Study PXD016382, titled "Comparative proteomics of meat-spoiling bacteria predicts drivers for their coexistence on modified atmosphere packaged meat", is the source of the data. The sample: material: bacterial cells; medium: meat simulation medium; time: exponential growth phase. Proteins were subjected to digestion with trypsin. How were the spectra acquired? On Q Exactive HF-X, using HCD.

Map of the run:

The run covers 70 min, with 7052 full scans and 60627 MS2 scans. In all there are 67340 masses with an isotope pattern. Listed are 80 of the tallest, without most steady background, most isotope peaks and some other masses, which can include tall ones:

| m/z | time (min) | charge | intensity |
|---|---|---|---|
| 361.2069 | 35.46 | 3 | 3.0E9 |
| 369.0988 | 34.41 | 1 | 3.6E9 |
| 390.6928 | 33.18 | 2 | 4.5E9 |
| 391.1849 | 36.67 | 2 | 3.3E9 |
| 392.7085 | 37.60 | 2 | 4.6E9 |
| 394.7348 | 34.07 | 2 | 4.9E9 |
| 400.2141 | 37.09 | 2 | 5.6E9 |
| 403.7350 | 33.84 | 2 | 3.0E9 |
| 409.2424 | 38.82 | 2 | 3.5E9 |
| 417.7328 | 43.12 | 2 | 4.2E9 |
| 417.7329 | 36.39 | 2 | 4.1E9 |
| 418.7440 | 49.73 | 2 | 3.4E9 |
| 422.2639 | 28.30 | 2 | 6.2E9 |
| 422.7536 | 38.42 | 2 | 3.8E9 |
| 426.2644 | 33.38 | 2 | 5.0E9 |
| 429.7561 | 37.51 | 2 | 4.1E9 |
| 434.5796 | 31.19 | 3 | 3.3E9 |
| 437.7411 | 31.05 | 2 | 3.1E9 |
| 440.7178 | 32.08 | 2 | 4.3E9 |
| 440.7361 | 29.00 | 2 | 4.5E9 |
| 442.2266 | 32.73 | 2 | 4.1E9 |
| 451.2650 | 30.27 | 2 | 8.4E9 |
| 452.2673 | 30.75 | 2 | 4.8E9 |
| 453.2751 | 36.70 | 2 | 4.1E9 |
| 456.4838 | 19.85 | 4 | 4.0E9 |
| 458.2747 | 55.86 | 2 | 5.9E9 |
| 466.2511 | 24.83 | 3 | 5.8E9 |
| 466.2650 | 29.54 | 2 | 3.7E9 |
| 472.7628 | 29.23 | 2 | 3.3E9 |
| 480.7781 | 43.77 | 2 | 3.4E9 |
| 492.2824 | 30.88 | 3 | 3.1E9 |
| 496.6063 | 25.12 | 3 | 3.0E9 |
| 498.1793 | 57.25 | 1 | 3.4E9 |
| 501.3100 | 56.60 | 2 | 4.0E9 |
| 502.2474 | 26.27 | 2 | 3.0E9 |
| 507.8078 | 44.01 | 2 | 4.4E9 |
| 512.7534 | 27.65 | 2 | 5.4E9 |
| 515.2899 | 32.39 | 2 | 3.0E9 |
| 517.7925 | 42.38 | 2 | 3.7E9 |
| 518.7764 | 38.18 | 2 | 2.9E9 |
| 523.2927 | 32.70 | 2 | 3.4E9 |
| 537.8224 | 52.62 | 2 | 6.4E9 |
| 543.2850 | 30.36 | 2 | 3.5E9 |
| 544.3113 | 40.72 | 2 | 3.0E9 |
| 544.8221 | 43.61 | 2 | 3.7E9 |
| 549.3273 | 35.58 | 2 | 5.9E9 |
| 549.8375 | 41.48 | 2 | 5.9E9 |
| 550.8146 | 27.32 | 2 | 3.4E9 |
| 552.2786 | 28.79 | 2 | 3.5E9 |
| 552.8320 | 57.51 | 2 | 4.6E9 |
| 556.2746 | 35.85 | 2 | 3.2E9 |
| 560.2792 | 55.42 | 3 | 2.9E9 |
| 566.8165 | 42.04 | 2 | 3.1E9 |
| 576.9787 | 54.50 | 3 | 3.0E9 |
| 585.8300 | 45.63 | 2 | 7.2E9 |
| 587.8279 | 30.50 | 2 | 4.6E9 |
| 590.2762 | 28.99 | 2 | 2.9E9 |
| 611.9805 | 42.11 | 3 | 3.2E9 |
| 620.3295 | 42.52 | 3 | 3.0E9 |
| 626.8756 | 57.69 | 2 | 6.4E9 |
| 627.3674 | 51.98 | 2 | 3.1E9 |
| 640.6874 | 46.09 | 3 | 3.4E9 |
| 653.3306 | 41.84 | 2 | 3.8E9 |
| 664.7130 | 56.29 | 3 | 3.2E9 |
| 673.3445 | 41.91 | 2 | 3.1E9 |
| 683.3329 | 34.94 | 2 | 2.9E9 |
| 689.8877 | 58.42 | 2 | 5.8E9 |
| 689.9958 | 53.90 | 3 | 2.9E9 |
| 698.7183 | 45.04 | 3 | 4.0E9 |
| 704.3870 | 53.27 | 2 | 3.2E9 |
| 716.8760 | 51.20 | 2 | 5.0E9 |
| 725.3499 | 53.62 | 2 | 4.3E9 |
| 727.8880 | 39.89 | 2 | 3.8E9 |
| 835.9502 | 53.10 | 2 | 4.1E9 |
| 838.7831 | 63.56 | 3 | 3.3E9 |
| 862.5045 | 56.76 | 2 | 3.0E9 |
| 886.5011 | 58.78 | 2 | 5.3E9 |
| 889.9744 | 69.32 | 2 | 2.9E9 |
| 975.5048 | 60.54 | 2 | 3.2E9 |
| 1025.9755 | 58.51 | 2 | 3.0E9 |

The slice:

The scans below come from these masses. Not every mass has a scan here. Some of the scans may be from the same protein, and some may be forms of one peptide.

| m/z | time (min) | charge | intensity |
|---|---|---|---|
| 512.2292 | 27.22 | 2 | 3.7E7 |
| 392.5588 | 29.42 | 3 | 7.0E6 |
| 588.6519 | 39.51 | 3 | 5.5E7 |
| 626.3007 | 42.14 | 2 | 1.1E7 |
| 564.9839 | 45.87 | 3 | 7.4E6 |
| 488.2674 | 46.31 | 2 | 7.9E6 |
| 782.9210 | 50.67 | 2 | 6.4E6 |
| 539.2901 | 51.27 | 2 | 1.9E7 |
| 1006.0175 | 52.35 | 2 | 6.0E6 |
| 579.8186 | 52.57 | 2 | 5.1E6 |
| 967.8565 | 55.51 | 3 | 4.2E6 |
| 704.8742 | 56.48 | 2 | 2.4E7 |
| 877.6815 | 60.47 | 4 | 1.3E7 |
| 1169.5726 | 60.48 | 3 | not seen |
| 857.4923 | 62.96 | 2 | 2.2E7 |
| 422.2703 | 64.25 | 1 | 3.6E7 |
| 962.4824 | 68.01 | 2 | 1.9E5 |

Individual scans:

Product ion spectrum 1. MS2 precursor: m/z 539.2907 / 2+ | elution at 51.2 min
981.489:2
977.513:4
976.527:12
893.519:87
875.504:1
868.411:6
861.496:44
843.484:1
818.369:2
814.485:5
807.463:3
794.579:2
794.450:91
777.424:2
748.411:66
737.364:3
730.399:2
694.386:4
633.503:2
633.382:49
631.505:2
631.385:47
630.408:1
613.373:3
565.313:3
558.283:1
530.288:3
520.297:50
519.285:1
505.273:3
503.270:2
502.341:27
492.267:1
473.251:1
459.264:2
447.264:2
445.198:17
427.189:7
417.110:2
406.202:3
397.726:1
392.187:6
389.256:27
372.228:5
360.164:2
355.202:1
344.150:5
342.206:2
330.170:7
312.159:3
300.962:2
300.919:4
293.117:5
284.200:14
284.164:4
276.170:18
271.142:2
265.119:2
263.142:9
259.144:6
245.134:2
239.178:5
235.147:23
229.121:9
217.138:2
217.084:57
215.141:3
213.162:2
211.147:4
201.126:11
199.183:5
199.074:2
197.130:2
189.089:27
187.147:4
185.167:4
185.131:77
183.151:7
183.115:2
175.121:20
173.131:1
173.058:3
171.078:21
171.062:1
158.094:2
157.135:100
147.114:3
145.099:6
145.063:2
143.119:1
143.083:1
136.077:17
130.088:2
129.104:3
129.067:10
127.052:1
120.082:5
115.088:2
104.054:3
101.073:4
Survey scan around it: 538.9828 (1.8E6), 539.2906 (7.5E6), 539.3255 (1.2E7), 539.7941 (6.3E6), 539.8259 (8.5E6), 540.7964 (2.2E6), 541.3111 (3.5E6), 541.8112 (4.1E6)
Matches: {"TDLDIMLTR": 0.99}
From: N-acetyldiaminopimelate deacetylase (KII88_01150, A0AB35FWV2)
Fragment assignments: y6 (748.411), b2 (217.084), y4 (520.297), y5 (633.382), y7 (861.496), y3 (389.256), a2 (189.089), y1 (175.121), y2 (276.170), b4 (445.198), y8 (976.527), b3 (330.170), b4-H2O (427.189), y2-NH3 (259.144), int(DLD) (344.150), y3-NH3 (372.228), b3-H2O (312.159), precursor-H2O++ (530.288), imm(M) (104.054), int(LDI) (342.206), y1-NH3 (158.094), int(DIM) (360.164), b2-H2O (199.074), y4-NH3 (503.270), y6-H2O (730.399), b5 (558.283), int(LDIM) (473.251), y7-H2O (843.484)
Probable co-eluting peptide: AIVYELITR/2 at m/z 539.33, with b2 (185.131), b3 (284.200), b4 (447.264), y4 (502.341), y5 (631.385), y6 (794.450), y7 (893.519)

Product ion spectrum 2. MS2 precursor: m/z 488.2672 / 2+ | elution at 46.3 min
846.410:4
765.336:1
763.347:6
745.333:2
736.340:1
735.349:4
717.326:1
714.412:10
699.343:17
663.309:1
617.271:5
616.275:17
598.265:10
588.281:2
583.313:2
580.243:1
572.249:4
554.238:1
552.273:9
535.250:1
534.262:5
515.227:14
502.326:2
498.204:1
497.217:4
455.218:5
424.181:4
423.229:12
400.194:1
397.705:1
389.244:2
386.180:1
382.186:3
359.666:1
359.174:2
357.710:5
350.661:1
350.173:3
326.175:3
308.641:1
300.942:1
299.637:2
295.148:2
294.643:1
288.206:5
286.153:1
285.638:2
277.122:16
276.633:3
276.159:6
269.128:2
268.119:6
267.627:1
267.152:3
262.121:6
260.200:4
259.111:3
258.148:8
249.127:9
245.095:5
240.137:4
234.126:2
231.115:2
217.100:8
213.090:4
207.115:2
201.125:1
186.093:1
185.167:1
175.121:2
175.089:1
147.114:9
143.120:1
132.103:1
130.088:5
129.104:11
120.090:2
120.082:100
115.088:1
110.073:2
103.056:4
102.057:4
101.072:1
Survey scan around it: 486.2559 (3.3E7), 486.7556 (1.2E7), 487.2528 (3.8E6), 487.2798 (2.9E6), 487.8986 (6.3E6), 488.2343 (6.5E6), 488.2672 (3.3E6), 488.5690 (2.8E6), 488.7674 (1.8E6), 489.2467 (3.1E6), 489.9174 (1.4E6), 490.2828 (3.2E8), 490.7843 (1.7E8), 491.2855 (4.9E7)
Matches: {"FNPDIEKL": 0.99}
From: Glycosyltransferase family 2 protein (KII88_01065, A0AB35FWV7)
Fragment assignments: imm(F) (120.082), y6 (714.412), b2 (262.121), y6++ (357.710), b2-NH3 (245.095), int(PDIE) (455.218), y2 (260.200), imm(E) (102.057), int(PDI) (326.175), int(PDIEK) (583.313), a2 (234.126), y3 (389.244), y4 (502.326), b3 (359.174), y1 (132.103)
Probable co-eluting peptide: ERNDTFFEFEK/3 at m/z 487.90, with y1 (147.114), y2 (276.159), b2 (286.153), y3 (423.229), b4 (515.227), y4 (552.273), b5 (616.275), y5 (699.343), b6 (763.347), y6 (846.410)

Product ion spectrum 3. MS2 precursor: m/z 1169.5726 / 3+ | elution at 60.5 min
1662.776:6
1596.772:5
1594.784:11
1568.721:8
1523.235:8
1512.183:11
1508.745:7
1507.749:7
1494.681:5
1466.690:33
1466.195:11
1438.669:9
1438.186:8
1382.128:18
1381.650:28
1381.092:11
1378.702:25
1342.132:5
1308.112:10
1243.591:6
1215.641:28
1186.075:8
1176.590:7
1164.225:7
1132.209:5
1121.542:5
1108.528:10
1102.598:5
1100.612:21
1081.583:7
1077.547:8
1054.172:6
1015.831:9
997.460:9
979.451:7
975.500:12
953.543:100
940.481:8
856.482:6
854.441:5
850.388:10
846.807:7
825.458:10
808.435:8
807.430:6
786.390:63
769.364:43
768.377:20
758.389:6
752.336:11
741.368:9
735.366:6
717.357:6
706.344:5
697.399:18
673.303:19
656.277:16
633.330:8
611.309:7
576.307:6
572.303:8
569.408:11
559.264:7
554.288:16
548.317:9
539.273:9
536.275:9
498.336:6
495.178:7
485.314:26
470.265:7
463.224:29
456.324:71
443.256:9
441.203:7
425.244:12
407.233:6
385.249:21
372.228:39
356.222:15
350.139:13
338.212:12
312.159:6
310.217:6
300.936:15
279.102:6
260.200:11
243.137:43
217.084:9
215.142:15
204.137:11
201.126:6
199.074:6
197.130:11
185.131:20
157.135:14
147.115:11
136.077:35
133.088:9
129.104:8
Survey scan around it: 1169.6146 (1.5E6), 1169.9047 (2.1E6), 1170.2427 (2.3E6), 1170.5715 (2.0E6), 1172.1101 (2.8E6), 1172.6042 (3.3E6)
Matches: {"LAYDLGLFEDEWRPDEFYGIHDQPDLPAGK": 0.90}
From: N-acetyldiaminopimelate deacetylase (KII88_01150, A0AB35FWV2)
Fragment assignments: y4 (372.228), imm(Y) (136.077), y25++ iso1 (1466.690), b4 (463.224), y5 (485.314), b2 (185.131), y7 (697.399), a2 (157.135), int(AYD) (350.139), y2 (204.137), y1 (147.115), y25++ (1466.195), y8 (825.458), y10++ (539.273), a5 (548.317), b6 (633.330), y10 (1077.547), y8-NH3 (808.435), y9 (940.481), y1-H2O (129.104), b5 (576.307)

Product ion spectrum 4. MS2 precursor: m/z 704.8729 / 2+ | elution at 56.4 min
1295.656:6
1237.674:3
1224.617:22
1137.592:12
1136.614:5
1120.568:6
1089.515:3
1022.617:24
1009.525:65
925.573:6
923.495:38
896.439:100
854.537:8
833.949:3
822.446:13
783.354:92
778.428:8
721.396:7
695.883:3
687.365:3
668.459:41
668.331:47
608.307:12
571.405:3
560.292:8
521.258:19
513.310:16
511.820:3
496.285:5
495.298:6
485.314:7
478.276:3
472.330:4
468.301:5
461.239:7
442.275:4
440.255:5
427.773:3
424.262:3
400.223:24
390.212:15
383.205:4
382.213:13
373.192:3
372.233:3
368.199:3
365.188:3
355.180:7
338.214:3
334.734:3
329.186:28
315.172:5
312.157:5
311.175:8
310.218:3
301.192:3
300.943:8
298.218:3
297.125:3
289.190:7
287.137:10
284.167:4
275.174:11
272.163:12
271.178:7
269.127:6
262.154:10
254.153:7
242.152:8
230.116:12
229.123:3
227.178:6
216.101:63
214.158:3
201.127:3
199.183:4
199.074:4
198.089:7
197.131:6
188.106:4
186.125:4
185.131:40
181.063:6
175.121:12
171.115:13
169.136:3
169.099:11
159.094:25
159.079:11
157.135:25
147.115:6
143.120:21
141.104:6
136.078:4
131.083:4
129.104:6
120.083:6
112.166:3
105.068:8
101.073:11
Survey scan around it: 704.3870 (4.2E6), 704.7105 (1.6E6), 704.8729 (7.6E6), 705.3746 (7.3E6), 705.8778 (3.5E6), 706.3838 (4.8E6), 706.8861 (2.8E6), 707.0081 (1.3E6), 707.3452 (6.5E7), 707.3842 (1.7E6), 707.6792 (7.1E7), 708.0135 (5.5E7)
Matches: {"LASQLIDFMQSR": 0.99}
From: N-acetyldiaminopimelate deacetylase (KII88_01150, A0AB35FWV2)
Fragment assignments: y7 (896.439), y6 (783.354), y8 (1009.525), int(SQ) (216.101), y5 (668.331), b2 (185.131), int(SQL) (329.186), a2 (157.135), b4 (400.223), y10 (1224.617), y4 (521.258), b5 (513.310), y3 (390.212), b4-H2O (382.213), b3 (272.163), y9 (1137.592), y1 (175.121), int(AS) (159.079), imm(Q) (101.073), y2 (262.154), int(ASQ) (287.137), int(SQL-H2O) (311.175), y9-H2O++ (560.292), int(QL) (242.152), a5 (485.314), b3-H2O (254.153), int(SQ-H2O) (198.089), imm(F) (120.083), int(ASQ-H2O) (269.127), y9-NH3 (1120.568), b5-H2O (495.298), y11 (1295.656), int(LI) (227.178), b5-NH3 (496.285), int(AS-CO) (131.083), int(LI-CO) (199.183), int(SQLI) (442.275), int(SQ-CO) (188.106), int(QL-CO) (214.158), int(ID-CO) (201.127), int(ID) (229.123), y3-NH3 (373.192)
Probable co-eluting peptide: GITNVTTIFADGAK/2 at m/z 704.38, with y1 (147.115), b2 (171.115), y3 (275.174), y5 (461.239), y6 (608.307), y7 (721.396), y8 (822.446), y9 (923.495), y11 (1136.614)

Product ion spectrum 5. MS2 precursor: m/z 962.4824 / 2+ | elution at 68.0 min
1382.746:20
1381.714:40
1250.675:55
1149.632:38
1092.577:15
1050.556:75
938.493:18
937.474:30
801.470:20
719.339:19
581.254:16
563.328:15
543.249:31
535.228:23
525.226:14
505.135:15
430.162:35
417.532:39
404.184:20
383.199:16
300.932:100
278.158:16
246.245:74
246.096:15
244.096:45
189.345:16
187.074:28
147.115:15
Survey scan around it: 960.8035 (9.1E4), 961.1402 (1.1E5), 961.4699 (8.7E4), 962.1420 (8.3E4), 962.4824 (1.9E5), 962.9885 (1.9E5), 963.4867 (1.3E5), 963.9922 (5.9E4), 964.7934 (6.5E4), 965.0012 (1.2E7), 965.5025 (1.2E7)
Matches: {"DAGADLMTVIDSATIATMK": 0.99}
From: 3-hexulose-6-phosphate synthase (KII88_00435, A0AB35FWT5)
Fragment assignments: y10 (1050.556), y12 (1250.675), b3 (244.096), y13 (1381.714), y11 (1149.632), b5 (430.162), b6 (543.249), y9 (937.474), b2 (187.074), y2 (278.158), y1 (147.115), y5 (563.328)

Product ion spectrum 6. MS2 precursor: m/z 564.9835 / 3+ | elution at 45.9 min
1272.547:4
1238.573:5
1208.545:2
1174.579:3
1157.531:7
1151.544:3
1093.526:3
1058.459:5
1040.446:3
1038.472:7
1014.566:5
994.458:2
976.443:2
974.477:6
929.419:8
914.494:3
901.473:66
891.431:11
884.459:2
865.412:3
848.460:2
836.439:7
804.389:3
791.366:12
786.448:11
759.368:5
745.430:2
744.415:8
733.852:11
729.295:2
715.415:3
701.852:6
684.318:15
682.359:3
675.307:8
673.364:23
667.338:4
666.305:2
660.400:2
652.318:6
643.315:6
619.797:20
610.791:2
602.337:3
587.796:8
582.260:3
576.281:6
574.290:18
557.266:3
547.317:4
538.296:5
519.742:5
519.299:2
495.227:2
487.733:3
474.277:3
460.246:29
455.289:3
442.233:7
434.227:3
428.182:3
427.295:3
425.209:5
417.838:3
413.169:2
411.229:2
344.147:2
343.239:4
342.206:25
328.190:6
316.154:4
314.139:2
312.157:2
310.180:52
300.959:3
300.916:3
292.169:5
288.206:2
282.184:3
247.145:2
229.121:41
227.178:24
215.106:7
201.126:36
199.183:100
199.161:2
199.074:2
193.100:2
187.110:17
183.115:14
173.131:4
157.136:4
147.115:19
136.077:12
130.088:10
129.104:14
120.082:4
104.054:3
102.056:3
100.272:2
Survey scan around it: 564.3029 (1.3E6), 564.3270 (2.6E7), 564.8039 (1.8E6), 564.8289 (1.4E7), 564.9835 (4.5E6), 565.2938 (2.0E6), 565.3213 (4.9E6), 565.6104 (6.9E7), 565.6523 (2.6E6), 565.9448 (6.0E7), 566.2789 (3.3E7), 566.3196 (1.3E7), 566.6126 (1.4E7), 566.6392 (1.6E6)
Matches: {"KINYYPGIAAQMPVK": 0.90}
From: Cell division protein DivIB (divIB, A0AB35FYP0)
Fragment assignments: y6 (673.364), y1 (147.115), y1-H2O (129.104), imm(Y) (136.077), y1-NH3 (130.088), y7 (744.415), b7 (836.439), b12-NH3++ (667.338), y3 (343.239), b5 (682.359), y4 (474.277), imm(M) (104.054), y5 (602.337), b4 (519.299)
Probable co-eluting peptide: LDVESLM[Oxidation]SHELDYK/3 at m/z 565.61, with b2 (229.121), y2 (310.180), b3 (328.190), y3 (425.209), y4 (538.296), b7 (804.389), y7 (891.431), y8 (1038.472), b10 (1157.531)

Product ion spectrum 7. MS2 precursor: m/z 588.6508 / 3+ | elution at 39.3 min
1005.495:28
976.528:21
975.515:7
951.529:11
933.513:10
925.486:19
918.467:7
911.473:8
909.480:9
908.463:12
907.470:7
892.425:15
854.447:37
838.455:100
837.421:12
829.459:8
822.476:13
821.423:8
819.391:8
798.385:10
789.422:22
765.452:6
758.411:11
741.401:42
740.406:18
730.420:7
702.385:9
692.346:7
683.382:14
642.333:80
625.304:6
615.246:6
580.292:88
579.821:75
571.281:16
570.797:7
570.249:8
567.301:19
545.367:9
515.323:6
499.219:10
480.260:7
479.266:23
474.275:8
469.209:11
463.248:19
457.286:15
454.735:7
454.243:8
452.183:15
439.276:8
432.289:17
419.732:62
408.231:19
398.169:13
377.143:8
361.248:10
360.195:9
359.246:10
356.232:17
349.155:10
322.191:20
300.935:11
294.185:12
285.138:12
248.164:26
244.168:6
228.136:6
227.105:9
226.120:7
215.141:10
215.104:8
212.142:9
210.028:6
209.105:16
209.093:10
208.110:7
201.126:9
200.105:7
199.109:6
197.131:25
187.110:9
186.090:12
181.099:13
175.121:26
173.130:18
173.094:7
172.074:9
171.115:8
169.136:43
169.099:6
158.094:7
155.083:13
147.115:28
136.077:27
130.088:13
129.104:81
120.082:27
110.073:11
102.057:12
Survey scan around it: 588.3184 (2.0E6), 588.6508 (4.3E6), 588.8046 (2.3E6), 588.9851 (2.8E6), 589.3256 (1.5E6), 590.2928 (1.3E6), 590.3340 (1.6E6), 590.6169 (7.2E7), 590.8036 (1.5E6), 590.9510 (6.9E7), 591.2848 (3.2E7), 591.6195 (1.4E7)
Matches: {"KVQTPEGNAPVYANFK selected as M+1": 0.99}
From: Cell division protein DivIB (divIB, A0AB35FYP0)
Fragment assignments: y7 (838.455), y1-H2O (129.104), y5 (642.333), y7++ (419.732), y6 (741.401), b8 (854.447), y1 (147.115), imm(F) (120.082), imm(Y) (136.077), y4 (479.266), b9++ (463.248), b9 (925.486), y3 (408.231), b7 (740.406), b3 (356.232), b4 (457.286), b6 (683.382), y1-NH3 (130.088), int(PEGN) (398.169), imm(E) (102.057), y2 (294.185), b9-NH3 (908.463), b8-NH3 (837.421), int(PEGNA) (469.209), int(YAN) (349.155), int(PVY) (360.195), b9-H2O++ (454.243), b4-H2O (439.276), y7-NH3 (821.423), int(PVYANF) (692.346), b9-H2O (907.470), b9-NH3++ (454.735), y5-NH3 (625.304)

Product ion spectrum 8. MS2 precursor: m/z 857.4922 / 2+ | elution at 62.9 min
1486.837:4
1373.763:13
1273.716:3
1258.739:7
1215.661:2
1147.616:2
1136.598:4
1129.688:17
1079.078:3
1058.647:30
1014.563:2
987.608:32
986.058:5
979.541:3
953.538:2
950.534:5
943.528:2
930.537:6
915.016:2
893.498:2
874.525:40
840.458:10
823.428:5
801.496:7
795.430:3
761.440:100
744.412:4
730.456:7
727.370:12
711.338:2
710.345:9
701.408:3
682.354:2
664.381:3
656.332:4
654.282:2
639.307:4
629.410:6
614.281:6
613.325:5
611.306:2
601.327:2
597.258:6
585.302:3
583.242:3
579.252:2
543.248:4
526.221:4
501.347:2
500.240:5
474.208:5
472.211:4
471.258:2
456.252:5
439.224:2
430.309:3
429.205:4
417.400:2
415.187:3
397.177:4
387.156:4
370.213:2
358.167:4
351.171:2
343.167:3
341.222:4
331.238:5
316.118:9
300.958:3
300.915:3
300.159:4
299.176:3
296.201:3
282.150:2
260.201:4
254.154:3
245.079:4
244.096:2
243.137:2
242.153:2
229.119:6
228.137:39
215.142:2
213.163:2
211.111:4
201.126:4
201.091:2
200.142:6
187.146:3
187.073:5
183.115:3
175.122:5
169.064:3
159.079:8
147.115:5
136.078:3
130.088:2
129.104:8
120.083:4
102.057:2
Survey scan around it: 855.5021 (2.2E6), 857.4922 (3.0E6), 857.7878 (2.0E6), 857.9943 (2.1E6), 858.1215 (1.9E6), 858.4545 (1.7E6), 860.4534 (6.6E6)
Matches: {"LNIDEAALLPGFTALR": 0.99}
From: N-acetyldiaminopimelate deacetylase (KII88_01150, A0AB35FWV2)
Fragment assignments: y7 (761.440), y8 (874.525), b2 (228.137), y9 (987.608), y10 (1058.647), y11 (1129.688), y13 (1373.763), b7 (727.370), b8 (840.458), int(DEA) (316.118), b7-NH3 (710.345), y12 (1258.739), a2 (200.142), int(ID) (229.119), b4 (456.252), y1 (175.122), b8-NH3 (823.428), int(DE) (245.079), int(ID-CO) (201.126), int(IDEA) (429.205), b3 (341.222), imm(F) (120.083), int(NIDE) (472.211), b6-NH3 (639.307), int(DEAA) (387.156), b2-NH3 (211.111), y14 (1486.837), int(IDE) (358.167), y7-NH3 (744.412), b6 (656.332), y6 (664.381), b5 (585.302), int(NID) (343.167), int(EA) (201.091), b4-NH3 (439.224), b9 (953.538), imm(E) (102.057)

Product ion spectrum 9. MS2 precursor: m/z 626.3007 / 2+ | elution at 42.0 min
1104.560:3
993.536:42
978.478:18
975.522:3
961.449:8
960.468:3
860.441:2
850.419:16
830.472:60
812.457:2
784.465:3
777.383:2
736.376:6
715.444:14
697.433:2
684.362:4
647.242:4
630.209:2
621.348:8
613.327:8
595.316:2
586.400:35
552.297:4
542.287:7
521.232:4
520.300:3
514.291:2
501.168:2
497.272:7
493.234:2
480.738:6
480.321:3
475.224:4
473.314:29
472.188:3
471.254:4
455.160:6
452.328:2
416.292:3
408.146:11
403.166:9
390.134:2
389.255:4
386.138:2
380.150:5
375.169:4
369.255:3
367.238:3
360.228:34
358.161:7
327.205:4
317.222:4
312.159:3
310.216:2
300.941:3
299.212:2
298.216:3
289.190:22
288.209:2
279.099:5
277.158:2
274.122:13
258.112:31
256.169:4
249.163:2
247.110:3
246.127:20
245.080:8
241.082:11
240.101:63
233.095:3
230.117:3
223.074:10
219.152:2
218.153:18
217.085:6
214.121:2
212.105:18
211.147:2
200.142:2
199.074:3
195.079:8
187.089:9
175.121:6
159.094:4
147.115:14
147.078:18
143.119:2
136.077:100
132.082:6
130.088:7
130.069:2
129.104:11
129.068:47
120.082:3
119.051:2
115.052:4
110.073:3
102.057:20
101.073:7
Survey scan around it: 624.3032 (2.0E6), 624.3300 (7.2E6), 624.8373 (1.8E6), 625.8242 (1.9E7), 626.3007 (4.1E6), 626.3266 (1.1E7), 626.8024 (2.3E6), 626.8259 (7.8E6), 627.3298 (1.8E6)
Matches: {"SWQNDTMTIR": 0.90}
From: N-acetyldiaminopimelate deacetylase (KII88_01150, A0AB35FWV2)
Fragment assignments: a2 (246.127), y8 (978.478), y7 (850.419), b2 (274.122), y5 (621.348), y8-NH3 (961.449), imm(Q) (101.073), y6 (736.376), y8-H2O++ (480.738), y1 (175.121), y3 (389.255), imm(W) (159.094), y4 (520.300), y8-H2O (960.468), y2 (288.209)

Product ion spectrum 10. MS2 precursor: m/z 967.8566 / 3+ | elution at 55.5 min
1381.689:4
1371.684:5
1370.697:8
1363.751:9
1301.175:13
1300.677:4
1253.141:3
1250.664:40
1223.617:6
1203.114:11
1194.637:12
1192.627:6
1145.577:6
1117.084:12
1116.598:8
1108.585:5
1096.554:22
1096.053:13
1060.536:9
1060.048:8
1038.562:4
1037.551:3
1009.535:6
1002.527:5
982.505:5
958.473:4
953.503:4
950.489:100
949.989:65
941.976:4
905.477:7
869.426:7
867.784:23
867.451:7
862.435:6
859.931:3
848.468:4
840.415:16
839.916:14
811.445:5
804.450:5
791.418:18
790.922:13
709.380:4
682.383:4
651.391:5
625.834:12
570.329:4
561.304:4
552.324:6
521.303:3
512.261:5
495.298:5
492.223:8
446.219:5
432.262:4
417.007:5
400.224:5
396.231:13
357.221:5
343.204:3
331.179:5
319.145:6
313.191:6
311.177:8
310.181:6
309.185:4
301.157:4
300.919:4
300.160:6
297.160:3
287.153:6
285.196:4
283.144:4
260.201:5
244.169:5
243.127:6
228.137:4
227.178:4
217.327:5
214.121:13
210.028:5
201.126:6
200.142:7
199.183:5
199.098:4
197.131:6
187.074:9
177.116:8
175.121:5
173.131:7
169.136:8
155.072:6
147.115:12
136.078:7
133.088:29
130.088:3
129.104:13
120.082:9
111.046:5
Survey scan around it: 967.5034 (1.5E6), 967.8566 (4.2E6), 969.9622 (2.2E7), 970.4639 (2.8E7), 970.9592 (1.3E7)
Matches: {"GGVVSIGVIN[Deamidated]GGQANNVIPDNIHLEGTVR selected as M+1": 0.85}
From: N-acetyldiaminopimelate deacetylase (KII88_01150, A0AB35FWV2)
Fragment assignments: y11 (1250.664), b3 (214.121), y23++ (1194.637), y11++ (625.834), y12 (1363.751), y21++ (1116.598), y20++ (1060.048), b7-H2O (552.324), b14-H2O (1192.627), b4 (313.191), b5 (400.224), b6-H2O (495.298), y7 (811.445), y1 (175.121), y3-H2O (357.221), b8-H2O (651.391), y19++ (1002.527), y4 (432.262), y5 (561.304), y9 (1038.562), a4 (285.196), y12++ (682.383), b7 (570.329)

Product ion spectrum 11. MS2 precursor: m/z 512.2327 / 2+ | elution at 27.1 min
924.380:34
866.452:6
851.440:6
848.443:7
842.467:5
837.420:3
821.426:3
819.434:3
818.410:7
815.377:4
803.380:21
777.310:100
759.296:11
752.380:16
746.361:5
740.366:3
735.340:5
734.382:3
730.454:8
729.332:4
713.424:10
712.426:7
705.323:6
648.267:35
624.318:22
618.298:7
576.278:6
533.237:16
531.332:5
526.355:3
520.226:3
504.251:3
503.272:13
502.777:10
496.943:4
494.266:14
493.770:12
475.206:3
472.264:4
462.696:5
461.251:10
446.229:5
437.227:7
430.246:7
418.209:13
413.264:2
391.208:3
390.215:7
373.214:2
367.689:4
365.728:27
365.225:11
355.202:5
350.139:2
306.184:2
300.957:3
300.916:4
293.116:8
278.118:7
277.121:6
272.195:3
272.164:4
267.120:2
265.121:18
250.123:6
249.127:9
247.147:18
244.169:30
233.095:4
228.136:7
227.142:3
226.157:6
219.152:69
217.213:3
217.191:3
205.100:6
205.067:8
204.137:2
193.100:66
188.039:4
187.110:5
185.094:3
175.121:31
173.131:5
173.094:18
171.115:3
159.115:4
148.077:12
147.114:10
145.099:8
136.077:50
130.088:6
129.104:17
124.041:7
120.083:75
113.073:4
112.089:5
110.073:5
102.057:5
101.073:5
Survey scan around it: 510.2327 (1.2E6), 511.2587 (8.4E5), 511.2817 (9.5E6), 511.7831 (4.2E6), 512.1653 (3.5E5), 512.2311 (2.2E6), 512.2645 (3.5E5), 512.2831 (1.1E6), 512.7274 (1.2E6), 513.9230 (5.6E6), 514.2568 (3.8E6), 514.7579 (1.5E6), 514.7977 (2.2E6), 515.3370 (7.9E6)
Matches: {"VFEDDNER": 0.90}
From: D-aminoacyl-tRNA deacylase (dtd, A0AB35FXN3)
Fragment assignments: y6 (777.310), imm(F) (120.083), a2 (219.152), y5 (648.267), y7 (924.380), y1 (175.121), b2 (247.147), y4 (533.237), y3 (418.209), y6-H2O (759.296), y7++ (462.696), imm(R-NH3) (112.089), imm(E) (102.057), y4++ (267.120)

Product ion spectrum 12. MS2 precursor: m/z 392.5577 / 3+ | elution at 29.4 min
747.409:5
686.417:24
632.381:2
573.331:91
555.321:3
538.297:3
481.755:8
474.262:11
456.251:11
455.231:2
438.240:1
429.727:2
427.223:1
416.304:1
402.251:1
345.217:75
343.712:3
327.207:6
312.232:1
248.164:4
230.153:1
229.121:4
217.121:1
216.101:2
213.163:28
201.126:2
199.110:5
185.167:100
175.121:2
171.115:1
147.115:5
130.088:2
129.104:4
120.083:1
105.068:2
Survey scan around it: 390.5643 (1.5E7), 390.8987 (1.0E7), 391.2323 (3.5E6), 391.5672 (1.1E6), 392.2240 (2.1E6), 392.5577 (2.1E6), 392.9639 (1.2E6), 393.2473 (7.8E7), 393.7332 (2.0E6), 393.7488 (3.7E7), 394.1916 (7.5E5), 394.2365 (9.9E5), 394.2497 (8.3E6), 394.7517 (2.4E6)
Matches: {"VLSQDTDKLR selected as M+1": 0.99}
From: Glycosyltransferase family 2 protein (KII88_01065, A0AB35FWV7)
Fragment assignments: a2 (185.167), b2 (213.163), y8++ (481.755), y6 (747.409), y9++ (538.297), y1 (175.121), y7-NH3++ (429.727), y5 (632.381), y3 (416.304), y7++ (438.240)

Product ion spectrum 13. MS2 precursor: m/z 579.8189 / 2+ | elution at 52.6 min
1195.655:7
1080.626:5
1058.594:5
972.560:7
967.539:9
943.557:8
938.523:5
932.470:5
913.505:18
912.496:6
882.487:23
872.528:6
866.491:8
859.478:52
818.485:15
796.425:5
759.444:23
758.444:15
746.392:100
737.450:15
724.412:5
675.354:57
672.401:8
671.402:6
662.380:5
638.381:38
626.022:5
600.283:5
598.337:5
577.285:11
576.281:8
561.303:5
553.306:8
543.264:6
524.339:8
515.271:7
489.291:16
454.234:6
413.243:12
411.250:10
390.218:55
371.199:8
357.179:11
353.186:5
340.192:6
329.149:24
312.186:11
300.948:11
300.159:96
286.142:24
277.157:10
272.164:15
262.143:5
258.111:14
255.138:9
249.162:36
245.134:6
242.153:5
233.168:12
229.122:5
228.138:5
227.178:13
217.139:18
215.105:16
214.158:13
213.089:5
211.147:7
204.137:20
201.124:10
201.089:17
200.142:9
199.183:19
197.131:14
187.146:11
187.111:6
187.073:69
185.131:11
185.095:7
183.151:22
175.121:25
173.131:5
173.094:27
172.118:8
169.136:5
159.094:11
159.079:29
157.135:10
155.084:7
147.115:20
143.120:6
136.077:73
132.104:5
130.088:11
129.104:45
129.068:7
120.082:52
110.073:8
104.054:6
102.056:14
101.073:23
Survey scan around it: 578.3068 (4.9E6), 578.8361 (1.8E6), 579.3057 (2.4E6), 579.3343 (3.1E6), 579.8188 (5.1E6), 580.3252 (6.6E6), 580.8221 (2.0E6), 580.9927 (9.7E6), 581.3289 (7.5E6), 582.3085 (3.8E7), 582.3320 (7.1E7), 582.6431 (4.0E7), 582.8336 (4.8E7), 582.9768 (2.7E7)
Matches: {"DALLAGEVWGK": 0.99}
From: 3-hexulose-6-phosphate synthase (KII88_00435, A0AB35FWT5)
Fragment assignments: y7 (746.392), b3 (300.159), b2 (187.073), y6 (675.354), y3 (390.218), y8 (859.478), y1-H2O (129.104), a2 (159.079), y2 (204.137), y1 (147.115), y4 (489.291), a3 (272.164), int(AGE) (258.111), imm(E) (102.056), b4 (413.243), int(AGEV) (357.179), y1-NH3 (130.088), imm(W) (159.094), int(LAGE) (371.199), y9 (972.560), y2-NH3 (187.111), int(LAG) (242.153)
Probable co-eluting peptide: VDALSFIVHR/2 at m/z 578.83, with y1 (175.121), b2 (215.105), b3 (286.142), y3 (411.250), y4 (524.339), y5 (671.402), y6 (758.444)

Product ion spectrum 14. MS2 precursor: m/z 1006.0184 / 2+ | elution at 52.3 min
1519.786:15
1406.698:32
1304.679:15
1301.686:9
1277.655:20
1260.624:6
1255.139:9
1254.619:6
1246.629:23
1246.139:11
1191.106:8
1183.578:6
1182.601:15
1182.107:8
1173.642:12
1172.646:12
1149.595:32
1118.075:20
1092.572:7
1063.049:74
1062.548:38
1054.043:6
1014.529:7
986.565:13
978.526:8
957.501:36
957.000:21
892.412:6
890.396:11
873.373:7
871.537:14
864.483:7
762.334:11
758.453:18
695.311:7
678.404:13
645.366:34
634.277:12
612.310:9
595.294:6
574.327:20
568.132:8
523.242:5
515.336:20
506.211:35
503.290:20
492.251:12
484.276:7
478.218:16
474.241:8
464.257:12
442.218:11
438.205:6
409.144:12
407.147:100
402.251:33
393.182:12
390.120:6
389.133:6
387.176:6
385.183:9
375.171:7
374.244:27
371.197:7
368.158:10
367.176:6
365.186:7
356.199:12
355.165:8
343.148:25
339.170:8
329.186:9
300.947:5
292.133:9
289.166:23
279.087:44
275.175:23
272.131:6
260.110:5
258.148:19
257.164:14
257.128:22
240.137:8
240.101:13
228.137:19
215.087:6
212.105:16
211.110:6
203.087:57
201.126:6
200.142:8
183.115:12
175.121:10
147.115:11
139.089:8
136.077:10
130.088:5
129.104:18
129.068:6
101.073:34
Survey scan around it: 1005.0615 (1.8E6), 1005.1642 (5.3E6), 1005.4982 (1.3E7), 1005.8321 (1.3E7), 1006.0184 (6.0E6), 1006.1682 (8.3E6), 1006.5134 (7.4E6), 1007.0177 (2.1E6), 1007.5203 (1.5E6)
Matches: {"VTAGYIEQGNNWYIINR": 0.98}
From: Cell division protein DivIB (divIB, A0AB35FYP0)
Fragment assignments: imm(Q) (101.073), y3 (402.251), y11 (1406.698), y9 (1149.595), y2 (289.166), y4 (515.336), y10 (1277.655), y12 (1519.786), y5 (678.404), b5 (492.251), a5 (464.257), b2-H2O (183.115), imm(Y) (136.077), y1 (175.121), b4 (329.186), b5-H2O (474.241), y7 (978.526), y8 (1092.572), y6 (864.483), b2 (201.126), y10-NH3 (1260.624)

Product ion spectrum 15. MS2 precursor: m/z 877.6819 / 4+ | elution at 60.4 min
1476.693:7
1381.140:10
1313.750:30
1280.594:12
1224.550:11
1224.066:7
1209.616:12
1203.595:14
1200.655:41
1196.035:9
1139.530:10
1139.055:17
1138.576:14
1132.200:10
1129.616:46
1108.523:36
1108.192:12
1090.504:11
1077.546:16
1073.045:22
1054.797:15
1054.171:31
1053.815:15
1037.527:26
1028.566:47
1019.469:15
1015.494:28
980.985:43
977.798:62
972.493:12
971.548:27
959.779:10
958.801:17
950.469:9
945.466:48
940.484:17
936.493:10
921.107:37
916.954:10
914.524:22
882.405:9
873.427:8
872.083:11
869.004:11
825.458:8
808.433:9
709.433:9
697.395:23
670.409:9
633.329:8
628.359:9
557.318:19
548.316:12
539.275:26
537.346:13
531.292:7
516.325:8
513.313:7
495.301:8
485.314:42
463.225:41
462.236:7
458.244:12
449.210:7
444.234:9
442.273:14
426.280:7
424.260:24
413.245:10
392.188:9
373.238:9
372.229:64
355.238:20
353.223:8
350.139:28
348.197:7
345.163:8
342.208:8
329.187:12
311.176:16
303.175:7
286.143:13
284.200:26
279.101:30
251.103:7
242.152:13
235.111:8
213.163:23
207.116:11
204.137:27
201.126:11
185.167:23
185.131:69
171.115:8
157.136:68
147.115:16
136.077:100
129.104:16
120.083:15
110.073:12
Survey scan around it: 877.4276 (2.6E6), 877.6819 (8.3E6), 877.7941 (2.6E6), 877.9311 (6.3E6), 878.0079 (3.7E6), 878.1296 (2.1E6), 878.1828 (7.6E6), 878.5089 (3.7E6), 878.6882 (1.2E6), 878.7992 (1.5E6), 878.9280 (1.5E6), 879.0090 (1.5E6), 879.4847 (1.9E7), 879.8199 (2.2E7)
Matches: {"LAYDLGLFEDEWRPDEFYGIHDQPDLPAGK selected as M+1": 0.99}
From: N-acetyldiaminopimelate deacetylase (KII88_01150, A0AB35FWV2)
Fragment assignments: imm(Y) (136.077), b2 (185.131), a2 (157.136), y4 (372.229), y25+++ (977.798), y5 (485.314), b4 (463.225), y23+++ (921.107), y28+++ iso1 (1108.523), int(YD) (279.101), y26+++ (1015.494), int(AYD) (350.139), y2 (204.137), y10++ (539.275), int(LGL) (284.200), y7 (697.395), y24+++ (958.801), y9 (940.484), y1 (147.115), y10 (1077.546), y1-H2O (129.104), imm(F) (120.083), int(DLG) (286.143), imm(H) (110.073), y28+++ (1108.192), y22+++ (872.083), int(AY-CO) (207.116), y23++ (1381.140), y8-NH3 (808.433), int(YDL) (392.188), y8 (825.458), int(AY) (235.111), int(LG) (171.115), b6 (633.329), b3 (348.197), y9-NH3++ (462.236), int(YDLG) (449.210)

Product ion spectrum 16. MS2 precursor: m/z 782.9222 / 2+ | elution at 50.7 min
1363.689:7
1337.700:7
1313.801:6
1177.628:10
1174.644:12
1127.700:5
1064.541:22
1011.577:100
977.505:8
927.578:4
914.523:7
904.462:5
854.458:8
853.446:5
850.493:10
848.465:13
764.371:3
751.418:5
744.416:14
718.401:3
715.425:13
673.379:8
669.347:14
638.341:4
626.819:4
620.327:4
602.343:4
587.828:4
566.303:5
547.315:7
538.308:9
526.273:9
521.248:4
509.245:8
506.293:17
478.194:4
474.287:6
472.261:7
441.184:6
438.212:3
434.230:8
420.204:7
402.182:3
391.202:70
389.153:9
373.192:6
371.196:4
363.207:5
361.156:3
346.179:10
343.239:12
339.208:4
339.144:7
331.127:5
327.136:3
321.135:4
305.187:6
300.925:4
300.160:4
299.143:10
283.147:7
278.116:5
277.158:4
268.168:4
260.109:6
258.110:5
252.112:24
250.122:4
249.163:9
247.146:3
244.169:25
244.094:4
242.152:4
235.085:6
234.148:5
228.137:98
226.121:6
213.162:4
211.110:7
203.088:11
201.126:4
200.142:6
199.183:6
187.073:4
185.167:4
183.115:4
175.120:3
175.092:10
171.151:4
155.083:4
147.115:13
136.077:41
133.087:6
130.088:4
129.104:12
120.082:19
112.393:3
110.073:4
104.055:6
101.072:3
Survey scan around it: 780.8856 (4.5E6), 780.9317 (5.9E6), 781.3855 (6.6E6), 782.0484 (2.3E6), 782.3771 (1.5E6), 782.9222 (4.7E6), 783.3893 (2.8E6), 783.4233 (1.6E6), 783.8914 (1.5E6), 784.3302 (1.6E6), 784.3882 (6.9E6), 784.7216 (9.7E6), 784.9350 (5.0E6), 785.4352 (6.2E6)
Compared with scan 6, the neutral mass is about 128.10 Da lighter. Recurring here: scan 6's y1, y3, y5, y6 and y7. Moved by the same mass: scan 6's b4 to 391.202 (b3 here).
Matches: {"INYYPGIAAQMPVK": 0.99}
From: Cell division protein DivIB (divIB, A0AB35FYP0)
Fragment assignments: y10 (1011.577), b2 (228.137), b3 (391.202), imm(Y) (136.077), y10++ (506.293), y7 (744.416), y1 (147.115), y11 (1174.644), y3 (343.239), y1-H2O (129.104), int(YY-CO) (299.143), int(PGIAAQ) (538.308), y6 (673.379), y9 (914.523), b2-NH3 (211.110), y12 (1337.700), b3-H2O (373.192), int(NYY) (441.184), a2 (200.142), imm(M) (104.055), int(NY) (278.116), a3 (363.207), int(PGI) (268.168), int(NY-CO) (250.122), y1-NH3 (130.088), int(PGIA) (339.208), y11++ (587.828), y5 (602.343), int(PG) (155.083), int(GIA) (242.152), imm(Q) (101.072), int(YY) (327.136)
Probable co-eluting peptide: MAGELSEGMILSAEK/2 at m/z 783.39, with b2 (203.088), b3 (260.109), b4 (389.153), y4 (434.230), y5 (547.315), y8 (848.465), y9 (977.505), y10 (1064.541), y11 (1177.628), y13 (1363.689)

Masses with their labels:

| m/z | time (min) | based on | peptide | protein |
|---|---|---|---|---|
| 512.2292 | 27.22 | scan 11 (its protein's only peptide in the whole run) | VFEDDNER | dtd (rests on one peptide) |
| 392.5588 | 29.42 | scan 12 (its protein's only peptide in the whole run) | VLSQDTDKLR selected as M+1 | Glycosyltransferase family 2 protein (A0AB35FWV7) (rests on one peptide) |
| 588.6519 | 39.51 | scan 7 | KVQTPEGNAPVYANFK selected as M+1 | divIB |
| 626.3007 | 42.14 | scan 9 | SWQNDTMTIR | N-acetyldiaminopimelate deacetylase (A0AB35FWV2) |
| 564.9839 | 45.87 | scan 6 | KINYYPGIAAQMPVK | divIB |
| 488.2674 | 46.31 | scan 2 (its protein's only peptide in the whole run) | FNPDIEKL | Glycosyltransferase family 2 protein (A0AB35FWV7) (rests on one peptide) |
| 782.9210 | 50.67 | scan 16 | INYYPGIAAQMPVK | divIB |
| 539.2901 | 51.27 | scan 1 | TDLDIMLTR | N-acetyldiaminopimelate deacetylase (A0AB35FWV2) |
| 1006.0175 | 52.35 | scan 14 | VTAGYIEQGNNWYIINR | divIB |
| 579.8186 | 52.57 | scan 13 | DALLAGEVWGK | 3-hexulose-6-phosphate synthase (A0AB35FWT5) |
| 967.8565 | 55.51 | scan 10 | GGVVSIGVIN[Deamidated]GGQANNVIPDNIHLEGTVR selected as M+1 | N-acetyldiaminopimelate deacetylase (A0AB35FWV2) |
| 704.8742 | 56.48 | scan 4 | LASQLIDFMQSR | N-acetyldiaminopimelate deacetylase (A0AB35FWV2) |
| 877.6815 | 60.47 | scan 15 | LAYDLGLFEDEWRPDEFYGIHDQPDLPAGK selected as M+1 | N-acetyldiaminopimelate deacetylase (A0AB35FWV2) |
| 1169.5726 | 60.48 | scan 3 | LAYDLGLFEDEWRPDEFYGIHDQPDLPAGK | N-acetyldiaminopimelate deacetylase (A0AB35FWV2) |
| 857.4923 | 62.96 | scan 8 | LNIDEAALLPGFTALR | N-acetyldiaminopimelate deacetylase (A0AB35FWV2) |
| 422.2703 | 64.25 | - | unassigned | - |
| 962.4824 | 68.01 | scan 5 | DAGADLMTVIDSATIATMK | 3-hexulose-6-phosphate synthase (A0AB35FWT5) |

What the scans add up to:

- Scans 1, 3, 4, 8, 9, 10 and 15: 6 peptides of N-acetyldiaminopimelate deacetylase (KII88_01150, A0AB35FWV2). These scans cover residues 39-48, 141-170, 229-257, 262-270, 304-315 and 359-374 of its 383 residues.
- Scans 2 and 12: 2 peptides of Glycosyltransferase family 2 protein (KII88_01065, A0AB35FWV7). These scans cover residues 26-35 and 295-302 of its 302 residues.
- Scans 5 and 13: 2 peptides of 3-hexulose-6-phosphate synthase (KII88_00435, A0AB35FWT5). These scans cover residues 78-96 and 136-146 of its 212 residues.
- Scans 6, 7, 14 and 16: 4 peptides of Cell division protein DivIB (divIB, A0AB35FYP0). These scans cover residues 101-117, 123-138 and 196-210 of its 243 residues.